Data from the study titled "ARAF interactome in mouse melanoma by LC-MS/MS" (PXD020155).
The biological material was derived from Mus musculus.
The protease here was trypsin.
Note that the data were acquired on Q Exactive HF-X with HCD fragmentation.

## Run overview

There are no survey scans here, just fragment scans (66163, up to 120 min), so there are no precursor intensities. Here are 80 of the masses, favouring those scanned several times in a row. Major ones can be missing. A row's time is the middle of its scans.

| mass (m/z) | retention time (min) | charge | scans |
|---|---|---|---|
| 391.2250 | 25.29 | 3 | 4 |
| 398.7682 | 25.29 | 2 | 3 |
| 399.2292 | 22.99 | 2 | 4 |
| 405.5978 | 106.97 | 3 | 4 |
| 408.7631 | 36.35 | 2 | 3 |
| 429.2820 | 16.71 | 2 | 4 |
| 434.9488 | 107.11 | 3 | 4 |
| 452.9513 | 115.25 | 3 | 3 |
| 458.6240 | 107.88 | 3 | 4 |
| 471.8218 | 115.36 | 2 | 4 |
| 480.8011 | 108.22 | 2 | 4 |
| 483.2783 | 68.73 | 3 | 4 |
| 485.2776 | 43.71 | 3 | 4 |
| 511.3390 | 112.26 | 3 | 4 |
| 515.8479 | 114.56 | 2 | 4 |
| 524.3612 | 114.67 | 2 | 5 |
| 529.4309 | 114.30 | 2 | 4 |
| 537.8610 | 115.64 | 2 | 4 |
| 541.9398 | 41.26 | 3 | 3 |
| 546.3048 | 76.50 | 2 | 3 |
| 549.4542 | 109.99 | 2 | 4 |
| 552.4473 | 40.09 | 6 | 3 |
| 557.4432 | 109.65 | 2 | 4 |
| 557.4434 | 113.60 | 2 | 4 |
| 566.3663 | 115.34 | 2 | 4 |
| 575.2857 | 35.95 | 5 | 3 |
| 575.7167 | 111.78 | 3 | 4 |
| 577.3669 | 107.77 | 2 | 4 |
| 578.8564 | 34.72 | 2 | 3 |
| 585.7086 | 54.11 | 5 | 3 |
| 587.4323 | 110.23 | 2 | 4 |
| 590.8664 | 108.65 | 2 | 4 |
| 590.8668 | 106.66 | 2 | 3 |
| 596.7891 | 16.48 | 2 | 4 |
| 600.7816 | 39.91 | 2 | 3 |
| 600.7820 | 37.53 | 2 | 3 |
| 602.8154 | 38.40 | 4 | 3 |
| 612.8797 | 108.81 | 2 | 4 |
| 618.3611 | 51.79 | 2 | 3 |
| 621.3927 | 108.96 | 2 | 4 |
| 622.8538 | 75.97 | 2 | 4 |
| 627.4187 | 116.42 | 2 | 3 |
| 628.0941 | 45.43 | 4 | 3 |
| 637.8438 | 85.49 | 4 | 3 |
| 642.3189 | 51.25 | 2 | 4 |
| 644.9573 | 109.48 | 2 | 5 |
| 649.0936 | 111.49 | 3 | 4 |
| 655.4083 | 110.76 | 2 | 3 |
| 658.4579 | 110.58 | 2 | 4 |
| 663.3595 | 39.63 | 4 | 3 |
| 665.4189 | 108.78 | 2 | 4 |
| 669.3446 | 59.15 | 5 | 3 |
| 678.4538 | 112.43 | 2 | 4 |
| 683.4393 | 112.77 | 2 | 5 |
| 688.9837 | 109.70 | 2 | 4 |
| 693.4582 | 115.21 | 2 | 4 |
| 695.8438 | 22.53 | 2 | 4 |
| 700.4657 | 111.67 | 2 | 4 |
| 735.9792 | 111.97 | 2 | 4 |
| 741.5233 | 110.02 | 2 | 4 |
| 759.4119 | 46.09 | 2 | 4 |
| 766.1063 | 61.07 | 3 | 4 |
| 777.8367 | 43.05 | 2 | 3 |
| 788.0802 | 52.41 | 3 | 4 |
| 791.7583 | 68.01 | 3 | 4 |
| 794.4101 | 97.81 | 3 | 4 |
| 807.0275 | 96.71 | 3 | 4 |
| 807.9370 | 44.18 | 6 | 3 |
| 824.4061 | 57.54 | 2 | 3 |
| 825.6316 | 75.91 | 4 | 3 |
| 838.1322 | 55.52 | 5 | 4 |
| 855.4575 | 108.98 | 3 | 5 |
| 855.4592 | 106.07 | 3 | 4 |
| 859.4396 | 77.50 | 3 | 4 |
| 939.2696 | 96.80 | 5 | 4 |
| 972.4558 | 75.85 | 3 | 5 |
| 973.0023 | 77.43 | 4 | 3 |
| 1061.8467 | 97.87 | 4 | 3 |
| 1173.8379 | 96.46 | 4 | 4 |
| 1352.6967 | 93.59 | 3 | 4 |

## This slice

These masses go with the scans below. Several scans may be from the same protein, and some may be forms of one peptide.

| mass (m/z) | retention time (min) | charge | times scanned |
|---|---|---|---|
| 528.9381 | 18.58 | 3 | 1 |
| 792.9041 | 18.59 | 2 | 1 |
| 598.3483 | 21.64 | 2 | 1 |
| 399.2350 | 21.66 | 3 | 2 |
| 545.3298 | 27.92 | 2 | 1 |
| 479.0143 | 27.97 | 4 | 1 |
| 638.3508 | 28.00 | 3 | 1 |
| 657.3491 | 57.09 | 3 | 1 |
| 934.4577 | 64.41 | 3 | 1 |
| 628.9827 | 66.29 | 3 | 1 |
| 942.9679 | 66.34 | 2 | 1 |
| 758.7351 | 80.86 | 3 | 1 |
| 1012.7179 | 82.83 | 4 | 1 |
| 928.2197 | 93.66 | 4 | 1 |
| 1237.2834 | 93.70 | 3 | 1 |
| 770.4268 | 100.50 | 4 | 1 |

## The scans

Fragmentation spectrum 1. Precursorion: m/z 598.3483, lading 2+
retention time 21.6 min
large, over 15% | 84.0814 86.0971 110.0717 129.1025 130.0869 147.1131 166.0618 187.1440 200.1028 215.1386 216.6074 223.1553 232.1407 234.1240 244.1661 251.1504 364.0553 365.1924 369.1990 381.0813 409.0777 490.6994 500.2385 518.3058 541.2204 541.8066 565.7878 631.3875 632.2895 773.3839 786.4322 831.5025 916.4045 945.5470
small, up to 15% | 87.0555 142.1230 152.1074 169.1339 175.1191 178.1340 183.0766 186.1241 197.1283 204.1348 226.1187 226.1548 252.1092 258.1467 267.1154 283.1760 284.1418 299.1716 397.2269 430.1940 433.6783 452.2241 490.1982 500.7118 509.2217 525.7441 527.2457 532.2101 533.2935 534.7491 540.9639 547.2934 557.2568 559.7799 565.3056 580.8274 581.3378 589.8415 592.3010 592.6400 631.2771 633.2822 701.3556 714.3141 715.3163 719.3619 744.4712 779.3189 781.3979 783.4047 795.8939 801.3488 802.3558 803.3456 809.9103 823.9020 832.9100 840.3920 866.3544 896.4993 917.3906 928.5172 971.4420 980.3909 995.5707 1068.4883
Annotated peaks: [(84.0814, "immonium K-17"), (86.0971, "immonium L/I"), (87.0555, "immonium N"), (110.0717, "immonium H"), (175.1191, "y(1)"), (223.1553, "a(2)"), (232.1407, "y(2)"), (251.1504, "b(2)"), (365.1924, "b(3)"), (452.2241, "b(4)"), (518.3058, "y(5)"), (533.2935, "y(10)-17^2+"), (541.8066, "y(10)^2+"), (547.2934, "b(5)-18"), (565.3056, "b(5)"), (631.3875, "y(6)"), (744.4712, "y(7)"), (831.5025, "y(8)"), (928.5172, "y(9)-17"), (945.5470, "y(9)")]
Proposed sequence: LHNSLIGTKGR - high, 99%
Protein: Vigilin (Hdlbp, Q8VDJ3)

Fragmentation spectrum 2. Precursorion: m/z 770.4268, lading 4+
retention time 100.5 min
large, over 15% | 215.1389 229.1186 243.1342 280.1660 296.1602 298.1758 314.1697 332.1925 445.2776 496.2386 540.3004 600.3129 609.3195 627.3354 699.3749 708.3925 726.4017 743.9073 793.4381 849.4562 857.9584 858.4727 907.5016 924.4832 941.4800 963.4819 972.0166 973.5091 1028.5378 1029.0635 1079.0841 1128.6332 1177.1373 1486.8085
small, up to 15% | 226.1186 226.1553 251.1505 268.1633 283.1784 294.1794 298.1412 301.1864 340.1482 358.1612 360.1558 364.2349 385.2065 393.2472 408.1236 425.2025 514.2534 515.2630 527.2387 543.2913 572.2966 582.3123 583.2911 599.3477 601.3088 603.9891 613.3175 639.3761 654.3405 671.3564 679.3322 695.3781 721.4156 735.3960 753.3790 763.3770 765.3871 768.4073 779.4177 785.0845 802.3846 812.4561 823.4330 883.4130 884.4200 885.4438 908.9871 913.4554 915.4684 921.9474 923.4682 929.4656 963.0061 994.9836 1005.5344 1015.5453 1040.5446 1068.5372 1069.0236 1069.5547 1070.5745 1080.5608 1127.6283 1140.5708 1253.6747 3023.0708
Annotated peaks: [(215.1389, "internal TI"), (229.1186, "internal EV"), (243.1342, "internal LE"), (251.1505, "internal LH"), (280.1660, "internal PVT-18"), (296.1602, "b(3)-18"), (298.1758, "internal PVT"), (314.1697, "b(3)"), (332.1925, "y(3)"), (340.1482, "internal EVE-18"), (358.1612, "internal EVE"), (360.1558, "internal PFD"), (385.2065, "internal ALEA"), (425.2025, "b(4)-18"), (445.2776, "y(4)"), (496.2386, "b(5)-18"), (514.2534, "b(5)"), (540.3004, "internal PVTIE"), (609.3195, "b(6)-18"), (627.3354, "b(6)"), (695.3781, "y(11)^2+"), (708.3925, "b(7)-18"), (721.4156, "y(6)"), (726.4017, "b(7)"), (735.3960, "y(12)-17^2+"), (743.9073, "y(12)^2+"), (793.4381, "y(13)^2+"), (849.4562, "y(14)-17^2+"), (857.9584, "y(14)^2+"), (907.5016, "y(15)^2+"), (963.0061, "y(16)-18^2+"), (972.0166, "y(16)^2+"), (1070.5745, "y(18)-17^2+"), (1079.0841, "y(18)^2+"), (1128.6332, "y(19)^2+"), (1177.1373, "y(20)^2+"), (1486.8085, "y(12)")]
Proposed sequence: EALEALVPVTIEVEVPFDLHRYIIGQK - high, 99%
Protein: Vigilin (Hdlbp, Q8VDJ3)

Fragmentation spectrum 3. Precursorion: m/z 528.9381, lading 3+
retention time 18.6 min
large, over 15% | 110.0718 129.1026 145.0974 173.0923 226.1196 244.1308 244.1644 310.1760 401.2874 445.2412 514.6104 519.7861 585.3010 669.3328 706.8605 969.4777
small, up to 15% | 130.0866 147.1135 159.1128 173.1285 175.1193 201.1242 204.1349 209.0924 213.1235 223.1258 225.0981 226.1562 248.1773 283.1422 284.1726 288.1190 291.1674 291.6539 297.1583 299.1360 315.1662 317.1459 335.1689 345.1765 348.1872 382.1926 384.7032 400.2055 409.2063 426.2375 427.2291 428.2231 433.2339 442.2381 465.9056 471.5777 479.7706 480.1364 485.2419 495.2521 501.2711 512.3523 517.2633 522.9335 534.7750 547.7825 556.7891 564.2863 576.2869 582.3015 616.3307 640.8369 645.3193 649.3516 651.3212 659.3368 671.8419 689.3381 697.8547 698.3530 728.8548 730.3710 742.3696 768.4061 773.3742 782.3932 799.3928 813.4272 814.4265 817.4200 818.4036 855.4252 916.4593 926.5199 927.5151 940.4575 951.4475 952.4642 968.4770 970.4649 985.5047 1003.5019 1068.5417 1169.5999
Annotated peaks: [(110.0718, "immonium H"), (129.1026, "y(1)-18"), (130.0866, "y(1)-17"), (147.1135, "y(1)"), (204.1349, "y(2)"), (291.1674, "y(3)"), (428.2231, "b(7)^2+"), (485.2419, "b(8)^2+"), (517.2633, "y(5)"), (522.9335, "precursor-18^3+"), (534.7750, "b(9)^2+"), (616.3307, "y(6)"), (669.3328, "y(12)-17^2+"), (730.3710, "y(7)"), (855.4252, "b(7)"), (952.4642, "b(8)-17"), (969.4777, "b(8)"), (1068.5417, "b(9)")]
Proposed sequence: ETLHLFNNVEPSGK - fairly high, 90%
Protein: SCL-interrupting locus protein homolog (Stil, Q60988)

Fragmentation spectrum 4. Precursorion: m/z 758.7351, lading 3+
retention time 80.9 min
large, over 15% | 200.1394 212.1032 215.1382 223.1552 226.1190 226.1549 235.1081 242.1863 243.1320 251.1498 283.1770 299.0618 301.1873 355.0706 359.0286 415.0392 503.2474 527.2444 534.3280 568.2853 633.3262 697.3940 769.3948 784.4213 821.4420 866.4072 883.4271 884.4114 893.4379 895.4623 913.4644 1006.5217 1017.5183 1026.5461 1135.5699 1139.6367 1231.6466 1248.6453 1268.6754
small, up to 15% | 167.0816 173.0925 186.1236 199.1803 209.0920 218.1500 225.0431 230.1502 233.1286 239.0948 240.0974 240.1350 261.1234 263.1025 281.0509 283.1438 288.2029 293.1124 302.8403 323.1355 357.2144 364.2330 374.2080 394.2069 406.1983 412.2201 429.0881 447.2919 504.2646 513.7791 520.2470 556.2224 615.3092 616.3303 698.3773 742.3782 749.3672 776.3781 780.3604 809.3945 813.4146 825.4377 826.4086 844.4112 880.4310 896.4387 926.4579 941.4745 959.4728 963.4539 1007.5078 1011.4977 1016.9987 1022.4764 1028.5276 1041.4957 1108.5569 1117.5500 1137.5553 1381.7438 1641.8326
Annotated peaks: [(200.1394, "y(2)-18"), (215.1382, "internal LE-28"), (218.1500, "y(2)"), (230.1502, "internal TK"), (233.1286, "internal PY-28"), (235.1081, "internal DF-28"), (242.1863, "b(2)"), (243.1320, "internal LE"), (261.1234, "internal PY"), (263.1025, "internal DF"), (283.1770, "internal TKA-18"), (301.1873, "internal TKA"), (357.2144, "b(3)"), (374.2080, "internal PYL"), (406.1983, "internal YLE"), (447.2919, "y(4)"), (503.2474, "internal EPYL"), (513.7791, "y(9)^2+"), (534.3280, "y(5)"), (568.2853, "b(9)^2+"), (615.3092, "b(5)-18"), (633.3262, "b(5)"), (697.3940, "y(6)"), (784.4213, "y(7)"), (821.4420, "y(14)^2+"), (893.4379, "b(7)"), (895.4623, "y(8)-18"), (896.4387, "y(8)-17"), (913.4644, "y(8)"), (1006.5217, "b(8)"), (1016.9987, "y(17)^2+"), (1026.5461, "y(9)"), (1117.5500, "b(9)-18"), (1135.5699, "b(9)"), (1139.6367, "y(10)"), (1231.6466, "b(10)-17"), (1248.6453, "b(10)"), (1268.6754, "y(11)"), (1381.7438, "y(12)")]
Proposed sequence: LKDFEPYLEILESYSTKAK - high, 99%
Protein: Sphingosine-1-phosphate lyase 1 (Sgpl1, Q8R0X7)

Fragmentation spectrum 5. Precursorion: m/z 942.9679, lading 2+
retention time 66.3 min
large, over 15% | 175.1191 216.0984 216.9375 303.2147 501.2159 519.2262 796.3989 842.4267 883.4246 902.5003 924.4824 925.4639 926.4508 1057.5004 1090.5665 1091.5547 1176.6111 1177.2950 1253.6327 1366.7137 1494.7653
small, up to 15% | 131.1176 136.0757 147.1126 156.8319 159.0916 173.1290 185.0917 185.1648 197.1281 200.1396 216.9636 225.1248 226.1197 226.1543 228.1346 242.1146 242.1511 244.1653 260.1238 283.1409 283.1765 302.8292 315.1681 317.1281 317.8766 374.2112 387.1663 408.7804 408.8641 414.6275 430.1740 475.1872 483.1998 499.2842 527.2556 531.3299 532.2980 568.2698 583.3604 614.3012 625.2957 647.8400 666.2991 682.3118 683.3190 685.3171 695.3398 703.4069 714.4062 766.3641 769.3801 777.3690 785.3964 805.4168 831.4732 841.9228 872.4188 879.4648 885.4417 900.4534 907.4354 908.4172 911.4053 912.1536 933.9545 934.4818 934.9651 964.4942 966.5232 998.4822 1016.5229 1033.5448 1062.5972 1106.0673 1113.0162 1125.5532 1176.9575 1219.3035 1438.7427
Annotated peaks: [(136.0757, "immonium Y"), (147.1126, "y(1)"), (185.0917, "b(2)-18"), (242.1146, "b(3)-18"), (242.1511, "internal GAI"), (260.1238, "b(3)"), (303.2147, "y(2)"), (317.1281, "internal GMGA"), (430.1740, "b(5)-18"), (501.2159, "b(6)-18"), (519.2262, "b(6)"), (531.3299, "y(4)"), (614.3012, "b(7)-18"), (703.4069, "y(6)"), (777.3690, "b(8)-18"), (831.4732, "y(7)"), (841.9228, "y(16)^2+"), (842.4267, "y(16)^2+ M+1"), (883.4246, "y(17)-18^2+"), (902.5003, "y(8)"), (933.9545, "precursor-18^2+"), (1016.5229, "y(9)-17"), (1033.5448, "y(9)"), (1090.5665, "y(10)"), (1253.6327, "y(11)"), (1366.7137, "y(12)"), (1494.7653, "y(14)")]
Proposed sequence: TTGMGAIYGMAQATIDRK - high, 99%
Protein: Sphingosine-1-phosphate lyase 1 (Sgpl1, Q8R0X7)

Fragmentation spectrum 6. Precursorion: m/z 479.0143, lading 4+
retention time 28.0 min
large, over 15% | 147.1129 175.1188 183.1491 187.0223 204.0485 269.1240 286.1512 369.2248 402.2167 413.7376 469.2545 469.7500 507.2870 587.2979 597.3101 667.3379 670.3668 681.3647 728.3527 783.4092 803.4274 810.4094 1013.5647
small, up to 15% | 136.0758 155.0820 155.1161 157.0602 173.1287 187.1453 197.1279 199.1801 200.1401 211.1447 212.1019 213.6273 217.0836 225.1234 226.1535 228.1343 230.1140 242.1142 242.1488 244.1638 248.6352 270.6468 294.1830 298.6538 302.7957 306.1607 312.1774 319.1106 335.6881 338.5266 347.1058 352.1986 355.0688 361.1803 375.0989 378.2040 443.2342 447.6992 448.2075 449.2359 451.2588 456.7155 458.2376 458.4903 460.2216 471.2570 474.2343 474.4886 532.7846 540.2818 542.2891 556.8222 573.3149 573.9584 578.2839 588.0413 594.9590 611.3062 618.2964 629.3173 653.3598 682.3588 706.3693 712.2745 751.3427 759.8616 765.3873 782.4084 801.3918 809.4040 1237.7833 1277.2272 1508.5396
Annotated peaks: [(175.1188, "y(1)"), (212.1019, "internal ASA-18"), (225.1234, "y(3)^2+"), (230.1140, "internal ASA"), (242.1488, "b(2)"), (312.1774, "y(2)"), (338.5266, "y(8)^3+"), (402.2167, "y(6)^2+"), (449.2359, "y(3)"), (471.2570, "b(4)"), (507.2870, "y(8)^2+"), (542.2891, "b(5)"), (556.8222, "y(9)^2+"), (578.2839, "y(4)"), (611.3062, "b(6)-18"), (629.3173, "b(6)"), (682.3588, "b(7)-18"), (706.3693, "y(5)"), (783.4092, "b(8)-18"), (803.4274, "y(6)"), (1013.5647, "y(8)")]
Proposed sequence: LQTQASATVPIPKEHHR - high, 99%
Protein: Vigilin (Hdlbp, Q8VDJ3)

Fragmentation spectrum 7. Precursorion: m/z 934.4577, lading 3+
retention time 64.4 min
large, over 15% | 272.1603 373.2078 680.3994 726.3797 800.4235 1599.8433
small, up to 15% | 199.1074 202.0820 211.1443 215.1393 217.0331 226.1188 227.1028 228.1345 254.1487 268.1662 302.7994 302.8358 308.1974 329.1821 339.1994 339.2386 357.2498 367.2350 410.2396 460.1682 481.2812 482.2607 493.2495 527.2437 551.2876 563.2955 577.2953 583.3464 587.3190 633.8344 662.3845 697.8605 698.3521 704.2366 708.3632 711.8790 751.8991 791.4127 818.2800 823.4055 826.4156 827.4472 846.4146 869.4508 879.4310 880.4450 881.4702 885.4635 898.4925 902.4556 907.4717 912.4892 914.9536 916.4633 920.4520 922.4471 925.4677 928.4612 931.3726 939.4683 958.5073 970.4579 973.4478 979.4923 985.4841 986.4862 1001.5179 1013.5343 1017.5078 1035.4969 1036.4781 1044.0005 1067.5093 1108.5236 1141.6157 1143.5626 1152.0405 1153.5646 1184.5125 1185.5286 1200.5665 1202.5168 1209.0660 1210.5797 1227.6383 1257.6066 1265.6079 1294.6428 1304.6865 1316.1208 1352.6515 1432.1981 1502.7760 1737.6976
Annotated peaks: [(199.1074, "internal PT"), (202.0820, "internal NS"), (211.1443, "internal PL"), (215.1393, "internal TL"), (227.1028, "internal PE"), (228.1345, "internal LN"), (254.1487, "b(3)-18"), (272.1603, "b(3)"), (308.1974, "internal PPL"), (329.1821, "internal TLN"), (367.2350, "b(4)-18"), (373.2078, "y(3)"), (460.1682, "internal NSEE"), (481.2812, "b(5)-18"), (482.2607, "b(5)-17"), (583.3464, "y(5)"), (587.3190, "internal PPTYK"), (662.3845, "y(6)-18"), (680.3994, "y(6)"), (751.8991, "y(13)^2+"), (791.4127, "y(14)-18^2+"), (800.4235, "y(14)^2+"), (881.4702, "y(8)-17"), (898.4925, "y(8)"), (914.9536, "y(16)^2+"), (928.4612, "precursor-18^3+"), (973.4478, "b(9)"), (979.4923, "y(17)^2+"), (1013.5343, "y(9)"), (1035.4969, "y(18)-17^2+"), (1044.0005, "y(18)^2+"), (1108.5236, "y(19)^2+"), (1141.6157, "y(10)"), (1152.0405, "y(20)^2+"), (1184.5125, "b(11)-18"), (1202.5168, "b(11)"), (1209.0660, "y(21)^2+"), (1265.6079, "y(22)^2+"), (1304.6865, "y(11)"), (1316.1208, "y(23)^2+"), (1502.7760, "y(13)"), (1599.8433, "y(14)")]
Proposed sequence: VATLNSEEENDPPTYKDAFPPLPEK - high, 99%
Protein: Vigilin (Hdlbp, Q8VDJ3)

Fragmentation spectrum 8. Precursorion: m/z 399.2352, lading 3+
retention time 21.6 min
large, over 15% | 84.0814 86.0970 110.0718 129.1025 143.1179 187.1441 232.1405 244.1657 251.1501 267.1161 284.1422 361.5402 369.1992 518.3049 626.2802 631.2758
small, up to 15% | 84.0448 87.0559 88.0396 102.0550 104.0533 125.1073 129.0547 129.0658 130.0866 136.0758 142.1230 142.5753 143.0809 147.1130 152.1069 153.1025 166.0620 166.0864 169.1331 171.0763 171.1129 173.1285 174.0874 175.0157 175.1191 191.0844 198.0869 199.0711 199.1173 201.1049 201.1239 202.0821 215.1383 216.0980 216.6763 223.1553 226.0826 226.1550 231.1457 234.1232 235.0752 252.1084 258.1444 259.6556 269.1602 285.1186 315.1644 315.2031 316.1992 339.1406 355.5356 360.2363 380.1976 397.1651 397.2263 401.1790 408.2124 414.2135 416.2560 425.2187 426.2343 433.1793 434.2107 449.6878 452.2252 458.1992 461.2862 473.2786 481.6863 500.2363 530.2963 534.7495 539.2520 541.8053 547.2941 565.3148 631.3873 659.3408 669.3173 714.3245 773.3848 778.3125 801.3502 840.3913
The same neutral mass as scan 1, in a different charge state and at about the same time. The peaks in common include that scan's b(2), b(4), b(5), y(1), y(2), y(5), y(6) and y(10)^2+.
Annotated peaks: [(84.0814, "immonium K-17"), (86.0970, "immonium L/I"), (87.0559, "immonium N"), (110.0718, "immonium H"), (175.1191, "y(1)"), (223.1553, "a(2)"), (231.1457, "y(4)^2+"), (232.1405, "y(2)"), (251.1501, "b(2)"), (259.6556, "y(5)^2+"), (315.1644, "internal NSL"), (316.1992, "y(6)^2+"), (339.1406, "internal HNS"), (360.2363, "y(3)"), (361.5402, "y(10)^3+"), (416.2560, "y(8)^2+"), (434.2107, "b(4)-18"), (452.2252, "b(4)"), (461.2862, "y(4)"), (473.2786, "y(9)^2+"), (518.3049, "y(5)"), (541.8053, "y(10)^2+"), (547.2941, "b(5)-18"), (565.3148, "b(5)"), (631.3873, "y(6)")]
Proposed sequence: LHNSLIGTKGR - high, 99%
Protein: Vigilin (Hdlbp, Q8VDJ3)

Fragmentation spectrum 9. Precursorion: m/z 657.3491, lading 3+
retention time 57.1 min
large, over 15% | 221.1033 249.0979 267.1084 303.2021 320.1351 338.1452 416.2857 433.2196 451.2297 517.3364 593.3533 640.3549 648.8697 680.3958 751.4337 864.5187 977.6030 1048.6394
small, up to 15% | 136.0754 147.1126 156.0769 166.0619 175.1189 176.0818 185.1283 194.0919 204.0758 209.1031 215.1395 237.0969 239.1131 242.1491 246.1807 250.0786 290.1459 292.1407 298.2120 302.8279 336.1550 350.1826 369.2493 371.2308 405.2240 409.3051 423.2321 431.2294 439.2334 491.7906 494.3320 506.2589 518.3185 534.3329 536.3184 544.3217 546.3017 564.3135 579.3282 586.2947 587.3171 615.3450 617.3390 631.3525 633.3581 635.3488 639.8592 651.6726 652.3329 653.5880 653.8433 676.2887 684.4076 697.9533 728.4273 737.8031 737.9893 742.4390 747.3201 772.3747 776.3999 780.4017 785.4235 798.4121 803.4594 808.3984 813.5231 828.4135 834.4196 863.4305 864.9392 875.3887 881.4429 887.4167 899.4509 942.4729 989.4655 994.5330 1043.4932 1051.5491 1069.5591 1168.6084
Annotated peaks: [(175.1189, "y(1)"), (242.1491, "b(3)"), (290.1459, "y(2)"), (491.7906, "b(9)^2+"), (651.6726, "precursor-17^3+"), (676.2887, "y(5)"), (747.3201, "y(6)"), (808.3984, "y(13)^2+"), (864.9392, "y(14)^2+"), (875.3887, "y(7)")]
Proposed sequence: AGLLDRVKELQAEQEDR - fairly high, 90%
Protein: Vigilin (Hdlbp, Q8VDJ3)
Looks chimeric with: EHALLAYTLGVK (2+, m/z 657.87): y(1) 147.1126, y(2) 246.1807, b(2) 267.1084, y(3) 303.2021, b(3) 338.1452, y(4) 416.2857, b(4) 451.2297, y(5) 517.3364, b(5) 564.3135, b(6) 635.3488, y(6) 680.3958, y(7) 751.4337, b(7) 798.4121, y(8) 864.5187, y(9) 977.6030, y(10) 1048.6394, b(10) 1069.5591

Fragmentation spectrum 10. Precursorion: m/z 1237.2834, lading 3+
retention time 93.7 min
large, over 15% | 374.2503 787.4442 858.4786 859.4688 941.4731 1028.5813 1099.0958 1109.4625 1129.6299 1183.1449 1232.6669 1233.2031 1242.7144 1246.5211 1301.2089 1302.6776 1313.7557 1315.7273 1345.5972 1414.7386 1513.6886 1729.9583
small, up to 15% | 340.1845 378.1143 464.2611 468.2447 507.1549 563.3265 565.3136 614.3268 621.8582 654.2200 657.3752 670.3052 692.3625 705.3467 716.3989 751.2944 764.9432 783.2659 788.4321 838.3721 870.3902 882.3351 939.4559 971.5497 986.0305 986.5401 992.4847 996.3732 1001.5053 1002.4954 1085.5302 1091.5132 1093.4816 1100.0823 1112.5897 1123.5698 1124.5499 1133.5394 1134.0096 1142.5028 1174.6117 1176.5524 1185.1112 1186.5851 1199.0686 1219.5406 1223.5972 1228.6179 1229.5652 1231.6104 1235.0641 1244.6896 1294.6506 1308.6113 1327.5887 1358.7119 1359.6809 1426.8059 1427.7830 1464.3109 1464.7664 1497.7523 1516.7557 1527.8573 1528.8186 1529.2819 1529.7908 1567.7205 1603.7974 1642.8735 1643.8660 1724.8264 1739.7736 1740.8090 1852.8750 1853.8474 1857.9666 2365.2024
Annotated peaks: [(340.1845, "internal PEL"), (374.2503, "y(3)"), (378.1143, "b(3)"), (464.2611, "internal VNIH"), (468.2447, "internal PELQ"), (507.1549, "b(4)"), (565.3136, "y(11)^2+"), (621.8582, "y(12)^2+"), (654.2200, "b(5)"), (657.3752, "y(13)^2+"), (670.3052, "internal PELQSD"), (716.3989, "y(6)"), (783.2659, "b(6)"), (787.4442, "y(7)"), (858.4786, "y(8)"), (870.3902, "b(15)^2+"), (882.3351, "b(7)"), (971.5497, "y(9)"), (986.0305, "y(19)^2+"), (986.5401, "y(19)^2+ M+1"), (996.3732, "b(8)"), (1028.5813, "y(10)"), (1099.0958, "y(21)^2+"), (1109.4625, "b(9)"), (1112.5897, "y(11)-17"), (1129.6299, "y(11)"), (1134.0096, "b(20)-17^2+"), (1142.5028, "b(20)^2+"), (1174.6117, "y(23)-17^2+"), (1183.1449, "y(23)^2+"), (1199.0686, "b(21)^2+"), (1231.6104, "precursor-17^3+"), (1232.6669, "y(24)^2+"), (1242.7144, "y(12)"), (1246.5211, "b(10)"), (1301.2089, "y(25)^2+"), (1313.7557, "y(13)"), (1327.5887, "b(11)-18"), (1345.5972, "b(11)"), (1414.7386, "y(27)^2+"), (1464.3109, "y(28)^2+"), (1497.7523, "b(28)^2+"), (1513.6886, "b(13)"), (1527.8573, "y(15)"), (1528.8186, "y(29)^2+"), (1729.9583, "y(17)"), (1739.7736, "b(15)"), (1852.8750, "b(16)"), (1857.9666, "y(18)")]
Proposed sequence: MMDEFEVNIHVPAPELQSDTIAITGLAANLDRAK - fairly high, 90%
Protein: Vigilin (Hdlbp, Q8VDJ3)

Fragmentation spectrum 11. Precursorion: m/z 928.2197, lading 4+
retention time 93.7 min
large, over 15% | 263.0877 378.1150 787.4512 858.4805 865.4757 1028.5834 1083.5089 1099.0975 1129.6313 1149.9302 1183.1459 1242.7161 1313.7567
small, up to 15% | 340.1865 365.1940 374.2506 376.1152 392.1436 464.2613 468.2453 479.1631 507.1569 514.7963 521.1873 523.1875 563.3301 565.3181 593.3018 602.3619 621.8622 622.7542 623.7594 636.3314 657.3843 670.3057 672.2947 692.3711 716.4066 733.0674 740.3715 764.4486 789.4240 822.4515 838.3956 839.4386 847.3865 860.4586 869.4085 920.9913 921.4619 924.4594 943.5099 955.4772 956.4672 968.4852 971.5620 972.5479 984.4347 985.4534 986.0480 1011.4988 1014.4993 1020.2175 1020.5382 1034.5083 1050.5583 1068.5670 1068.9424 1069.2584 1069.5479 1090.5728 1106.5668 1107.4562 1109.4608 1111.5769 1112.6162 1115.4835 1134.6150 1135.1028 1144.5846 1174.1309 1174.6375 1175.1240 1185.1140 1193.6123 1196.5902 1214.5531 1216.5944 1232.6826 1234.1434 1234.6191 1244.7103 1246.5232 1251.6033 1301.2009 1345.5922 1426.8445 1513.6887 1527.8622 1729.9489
Same neutral mass as scan 10, in a different charge state and at about the same time. Recurring here: that scan's y(13), y(13)^2+, y(17), y(19)^2+, y(21)^2+, y(23)^2+, y(24)^2+ and y(25)^2+.
Annotated peaks: [(263.0877, "b(2)"), (340.1865, "internal PEL"), (365.1940, "internal NIH"), (374.2506, "y(3)"), (376.1152, "internal MDE"), (378.1150, "b(3)"), (392.1436, "internal DEF"), (464.2613, "internal VNIH"), (468.2453, "internal PELQ"), (479.1631, "a(4)"), (507.1569, "b(4)"), (514.7963, "y(10)^2+"), (521.1873, "internal DEFE"), (523.1875, "internal MDEF"), (565.3181, "y(11)^2+"), (602.3619, "y(5)"), (621.8622, "y(12)^2+"), (623.7594, "b(10)^2+"), (636.3314, "internal PAPELQ"), (657.3843, "y(13)^2+"), (670.3057, "internal PELQSD"), (716.4066, "y(6)"), (733.0674, "y(21)^3+"), (764.4486, "y(15)^2+"), (787.4512, "y(7)"), (858.4805, "y(8)"), (865.4757, "y(17)^2+"), (920.9913, "y(18)-17^2+"), (943.5099, "y(27)^3+"), (971.5620, "y(9)"), (986.0480, "y(19)^2+"), (1028.5834, "y(10)"), (1050.5583, "y(20)^2+"), (1068.5670, "y(30)^3+"), (1090.5728, "y(21)-17^2+"), (1099.0975, "y(21)^2+"), (1109.4608, "b(9)"), (1111.5769, "y(31)^3+"), (1112.6162, "y(11)-17"), (1129.6313, "y(11)"), (1134.6150, "y(22)^2+"), (1149.9302, "y(32)^3+"), (1174.1309, "y(23)-18^2+"), (1174.6375, "y(23)-17^2+"), (1183.1459, "y(23)^2+"), (1193.6123, "y(33)^3+"), (1232.6826, "y(24)^2+"), (1242.7161, "y(12)"), (1246.5232, "b(10)"), (1301.2009, "y(25)^2+"), (1313.7567, "y(13)"), (1345.5922, "b(11)"), (1426.8445, "y(14)"), (1513.6887, "b(13)"), (1729.9489, "y(17)")]
Proposed sequence: MMDEFEVNIHVPAPELQSDTIAITGLAANLDRAK - high, 99%
Protein: Vigilin (Hdlbp, Q8VDJ3)

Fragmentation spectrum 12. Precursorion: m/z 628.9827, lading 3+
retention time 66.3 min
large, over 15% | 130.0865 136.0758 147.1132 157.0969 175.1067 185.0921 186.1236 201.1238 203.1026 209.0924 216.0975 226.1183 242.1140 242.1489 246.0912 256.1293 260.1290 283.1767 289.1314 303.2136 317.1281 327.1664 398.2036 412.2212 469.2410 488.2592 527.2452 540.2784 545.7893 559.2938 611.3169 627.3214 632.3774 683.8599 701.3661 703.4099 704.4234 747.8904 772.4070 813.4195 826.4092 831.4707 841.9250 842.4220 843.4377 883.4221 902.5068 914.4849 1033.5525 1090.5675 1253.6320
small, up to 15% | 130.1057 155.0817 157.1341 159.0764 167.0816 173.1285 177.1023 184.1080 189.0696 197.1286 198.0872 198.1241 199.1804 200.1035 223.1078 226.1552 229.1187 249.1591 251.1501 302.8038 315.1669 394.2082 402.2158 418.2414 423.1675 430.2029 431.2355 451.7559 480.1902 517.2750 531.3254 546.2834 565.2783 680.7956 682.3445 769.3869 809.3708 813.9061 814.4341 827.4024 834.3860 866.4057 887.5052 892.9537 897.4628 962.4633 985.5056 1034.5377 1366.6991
The same neutral mass as scan 5, at another charge and at about the same time. Shared peaks include that scan's y(6), y(7), y(8), y(9), y(10), y(11), y(12) and y(16)^2+.
Annotated peaks: [(130.0865, "y(1)-17"), (136.0758, "immonium Y"), (147.1132, "y(1)"), (159.0764, "internal TG"), (175.1067, "a(2)"), (185.0921, "b(2)-18"), (189.0696, "internal GM"), (200.1035, "internal AQ"), (201.1238, "internal ID-28"), (203.1026, "b(2)"), (229.1187, "internal ID"), (242.1140, "b(3)-18"), (242.1489, "internal GAI"), (246.0912, "internal GMG"), (260.1290, "b(3)"), (303.2136, "y(2)"), (317.1281, "internal GMGA"), (418.2414, "y(3)"), (423.1675, "internal YGMA"), (451.7559, "y(8)^2+"), (517.2750, "y(9)^2+"), (531.3254, "y(4)"), (545.7893, "y(10)^2+"), (627.3214, "y(11)^2+"), (632.3774, "y(5)"), (683.8599, "y(12)^2+"), (703.4099, "y(6)"), (747.8904, "y(14)^2+"), (813.4195, "y(15)^2+"), (814.4341, "y(7)-17"), (831.4707, "y(7)"), (834.3860, "b(9)-18"), (841.9250, "y(16)^2+"), (842.4220, "y(16)^2+ M+1"), (902.5068, "y(8)"), (1033.5525, "y(9)"), (1090.5675, "y(10)"), (1253.6320, "y(11)"), (1366.6991, "y(12)")]
Proposed sequence: TTGMGAIYGMAQATIDRK - high, 99%
Protein: Sphingosine-1-phosphate lyase 1 (Sgpl1, Q8R0X7)

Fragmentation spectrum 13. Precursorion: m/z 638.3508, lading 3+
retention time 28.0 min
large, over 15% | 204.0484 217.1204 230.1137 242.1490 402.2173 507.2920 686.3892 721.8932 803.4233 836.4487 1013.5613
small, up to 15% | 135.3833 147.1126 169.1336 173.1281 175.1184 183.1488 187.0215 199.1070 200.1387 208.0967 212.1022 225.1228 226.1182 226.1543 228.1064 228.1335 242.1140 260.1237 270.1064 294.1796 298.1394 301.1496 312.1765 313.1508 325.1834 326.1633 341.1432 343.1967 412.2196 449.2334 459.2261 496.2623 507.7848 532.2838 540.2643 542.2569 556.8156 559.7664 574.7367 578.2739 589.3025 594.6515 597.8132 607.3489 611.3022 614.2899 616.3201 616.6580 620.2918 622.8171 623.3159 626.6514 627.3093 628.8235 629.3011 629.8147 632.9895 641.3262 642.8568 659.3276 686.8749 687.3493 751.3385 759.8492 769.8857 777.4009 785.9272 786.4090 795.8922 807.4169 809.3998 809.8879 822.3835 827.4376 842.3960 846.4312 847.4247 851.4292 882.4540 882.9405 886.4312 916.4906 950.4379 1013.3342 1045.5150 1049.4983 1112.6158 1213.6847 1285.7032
Same neutral mass as scan 6, at another charge and at about the same time. The peaks in common include that scan's y(3), y(3)^2+, y(4), y(6), y(6)^2+, y(8), y(8)^2+ and y(9)^2+.
Annotated peaks: [(175.1184, "y(1)"), (212.1022, "internal QT-18"), (225.1228, "y(3)^2+"), (226.1543, "internal PK"), (230.1137, "internal QT"), (242.1140, "internal SAT-18"), (242.1490, "b(2)"), (260.1237, "internal SAT"), (301.1496, "internal TQA"), (312.1765, "y(2)"), (325.1834, "b(3)-18"), (343.1967, "b(3)"), (402.2173, "y(6)^2+"), (449.2334, "y(3)"), (507.2920, "y(8)^2+"), (556.8156, "y(9)^2+"), (578.2739, "y(4)"), (607.3489, "y(10)^2+"), (642.8568, "y(11)^2+"), (686.3892, "y(12)^2+"), (721.8932, "y(13)^2+"), (777.4009, "y(14)-17^2+"), (785.9272, "y(14)^2+"), (786.4090, "y(6)-17"), (803.4233, "y(6)"), (827.4376, "y(15)-18^2+"), (836.4487, "y(15)^2+"), (882.4540, "b(9)-18"), (1013.5613, "y(8)"), (1112.6158, "y(9)"), (1213.6847, "y(10)")]
Proposed sequence: LQTQASATVPIPKEHHR - high, 99%
Protein: Vigilin (Hdlbp, Q8VDJ3)

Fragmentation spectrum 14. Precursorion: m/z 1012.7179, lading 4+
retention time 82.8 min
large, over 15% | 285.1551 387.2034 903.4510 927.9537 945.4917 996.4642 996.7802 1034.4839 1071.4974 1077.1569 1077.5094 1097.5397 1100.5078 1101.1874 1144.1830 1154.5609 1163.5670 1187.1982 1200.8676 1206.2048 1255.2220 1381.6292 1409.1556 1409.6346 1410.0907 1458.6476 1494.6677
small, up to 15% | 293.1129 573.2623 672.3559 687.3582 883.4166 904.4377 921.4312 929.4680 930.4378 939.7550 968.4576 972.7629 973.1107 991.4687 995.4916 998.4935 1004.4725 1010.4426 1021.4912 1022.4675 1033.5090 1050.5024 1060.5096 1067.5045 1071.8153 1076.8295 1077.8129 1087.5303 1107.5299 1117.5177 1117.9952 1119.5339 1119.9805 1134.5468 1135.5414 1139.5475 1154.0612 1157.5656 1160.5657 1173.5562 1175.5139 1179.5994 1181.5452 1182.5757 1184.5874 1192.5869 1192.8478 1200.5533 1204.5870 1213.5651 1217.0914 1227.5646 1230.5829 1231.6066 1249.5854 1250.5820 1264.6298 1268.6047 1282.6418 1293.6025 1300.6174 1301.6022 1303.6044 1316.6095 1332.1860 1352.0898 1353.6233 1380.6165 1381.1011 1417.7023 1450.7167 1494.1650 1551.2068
Annotated peaks: -
Proposed sequence: no reliable match

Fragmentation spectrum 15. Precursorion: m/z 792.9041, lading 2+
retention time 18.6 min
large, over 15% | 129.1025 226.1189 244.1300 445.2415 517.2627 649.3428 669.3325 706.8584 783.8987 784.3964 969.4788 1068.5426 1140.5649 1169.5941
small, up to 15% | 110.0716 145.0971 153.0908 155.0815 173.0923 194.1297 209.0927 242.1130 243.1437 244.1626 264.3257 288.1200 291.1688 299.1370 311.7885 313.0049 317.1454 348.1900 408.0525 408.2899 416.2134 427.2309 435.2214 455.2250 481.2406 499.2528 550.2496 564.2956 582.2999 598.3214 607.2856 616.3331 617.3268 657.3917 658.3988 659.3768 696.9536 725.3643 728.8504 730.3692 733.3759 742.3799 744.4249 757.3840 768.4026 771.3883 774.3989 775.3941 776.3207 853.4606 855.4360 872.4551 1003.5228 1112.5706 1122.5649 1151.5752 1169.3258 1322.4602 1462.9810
Same neutral mass as scan 3, in a different charge state and at about the same time. Shared peaks include scan 3's b(7), b(8), b(9), y(3), y(5), y(6) and y(7).
Annotated peaks: [(110.0716, "immonium H"), (129.1025, "y(1)-18"), (242.1130, "internal PSG"), (291.1688, "y(3)"), (481.2406, "b(4)"), (499.2528, "y(5)-18"), (517.2627, "y(5)"), (598.3214, "y(6)-18"), (616.3331, "y(6)"), (730.3692, "y(7)"), (783.8987, "precursor-18^2+"), (784.3964, "precursor-17^2+"), (855.4360, "b(7)"), (969.4788, "b(8)"), (1068.5426, "b(9)")]
Proposed sequence: ETLHLFNNVEPSGK - fairly high, 85%; alternatively TELHLFNNVEPSGK - very low, 5%
The peaks leave doubt about the order of one residue pair.
Protein: SCL-interrupting locus protein homolog (Stil, Q60988)

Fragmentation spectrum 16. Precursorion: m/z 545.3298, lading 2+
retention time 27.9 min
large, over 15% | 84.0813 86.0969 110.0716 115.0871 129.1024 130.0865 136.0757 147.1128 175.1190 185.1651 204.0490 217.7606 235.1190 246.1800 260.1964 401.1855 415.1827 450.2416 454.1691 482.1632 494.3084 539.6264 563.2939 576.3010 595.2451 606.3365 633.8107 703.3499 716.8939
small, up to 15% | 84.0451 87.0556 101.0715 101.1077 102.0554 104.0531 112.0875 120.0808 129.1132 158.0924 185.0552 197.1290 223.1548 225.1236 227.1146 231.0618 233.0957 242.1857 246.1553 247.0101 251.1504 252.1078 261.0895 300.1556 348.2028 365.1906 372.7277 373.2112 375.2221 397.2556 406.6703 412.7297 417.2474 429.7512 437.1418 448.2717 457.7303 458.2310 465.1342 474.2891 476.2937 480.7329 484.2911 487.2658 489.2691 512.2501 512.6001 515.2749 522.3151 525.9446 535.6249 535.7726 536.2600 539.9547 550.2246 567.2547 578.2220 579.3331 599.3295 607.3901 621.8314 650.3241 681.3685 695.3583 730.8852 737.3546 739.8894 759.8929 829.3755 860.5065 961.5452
Annotated peaks: [(84.0451, "immonium E-18"), (84.0813, "immonium K-17"), (86.0969, "immonium L/I"), (101.1077, "a(1)"), (102.0554, "immonium E"), (129.1024, "y(1)-18"), (130.0865, "y(1)-17"), (147.1128, "y(1)"), (246.1800, "y(2)"), (375.2221, "y(3)"), (474.2891, "y(4)"), (599.3295, "b(6)-17"), (860.5065, "y(8)"), (961.5452, "y(9)")]
Proposed sequence: KTTTIAVEVK - fairly high, 90%
Protein: Vigilin (Hdlbp, Q8VDJ3)
Looks chimeric with: DDNHIPHLK (2+, m/z 544.78): b(2) 231.0618, y(2) 260.1964, y(3) 397.2556, b(4) 482.1632, y(4) 494.3084, b(5) 595.2451, y(5) 607.3901

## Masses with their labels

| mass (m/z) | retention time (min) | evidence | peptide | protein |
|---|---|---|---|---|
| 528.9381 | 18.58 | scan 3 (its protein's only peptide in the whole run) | ETLHLFNNVEPSGK | Stil (rests on one peptide) |
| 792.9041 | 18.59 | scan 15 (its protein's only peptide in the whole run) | ETLHLFNNVEPSGK | Stil (rests on one peptide) |
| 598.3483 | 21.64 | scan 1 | LHNSLIGTKGR | Hdlbp |
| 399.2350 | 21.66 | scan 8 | LHNSLIGTKGR | Hdlbp |
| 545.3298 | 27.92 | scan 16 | KTTTIAVEVK | Hdlbp |
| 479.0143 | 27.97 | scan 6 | LQTQASATVPIPKEHHR | Hdlbp |
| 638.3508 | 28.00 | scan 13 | LQTQASATVPIPKEHHR | Hdlbp |
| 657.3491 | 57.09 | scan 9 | AGLLDRVKELQAEQEDR | Hdlbp |
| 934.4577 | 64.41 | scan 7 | VATLNSEEENDPPTYKDAFPPLPEK | Hdlbp |
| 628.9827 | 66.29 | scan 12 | TTGMGAIYGMAQATIDRK | Sgpl1 |
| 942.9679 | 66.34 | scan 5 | TTGMGAIYGMAQATIDRK | Sgpl1 |
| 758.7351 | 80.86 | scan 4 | LKDFEPYLEILESYSTKAK | Sgpl1 |
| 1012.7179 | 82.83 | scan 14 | unknown | - |
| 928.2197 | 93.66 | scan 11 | MMDEFEVNIHVPAPELQSDTIAITGLAANLDRAK | Hdlbp |
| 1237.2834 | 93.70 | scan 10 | MMDEFEVNIHVPAPELQSDTIAITGLAANLDRAK | Hdlbp |
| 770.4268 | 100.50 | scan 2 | EALEALVPVTIEVEVPFDLHRYIIGQK | Hdlbp |

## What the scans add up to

- Scans 1, 2, 6, 7, 8, 9, 10, 11, 13 and 16: 7 peptides of Vigilin (Hdlbp, Q8VDJ3). These scans cover residues 26-50, 147-163, 294-303, 664-674, 965-991 and 998-1048 of its 1268 residues.
- Scans 4, 5 and 12: 2 peptides of Sphingosine-1-phosphate lyase 1 (Sgpl1, Q8R0X7). These scans cover residues 9-27 and 519-536 of its 568 residues.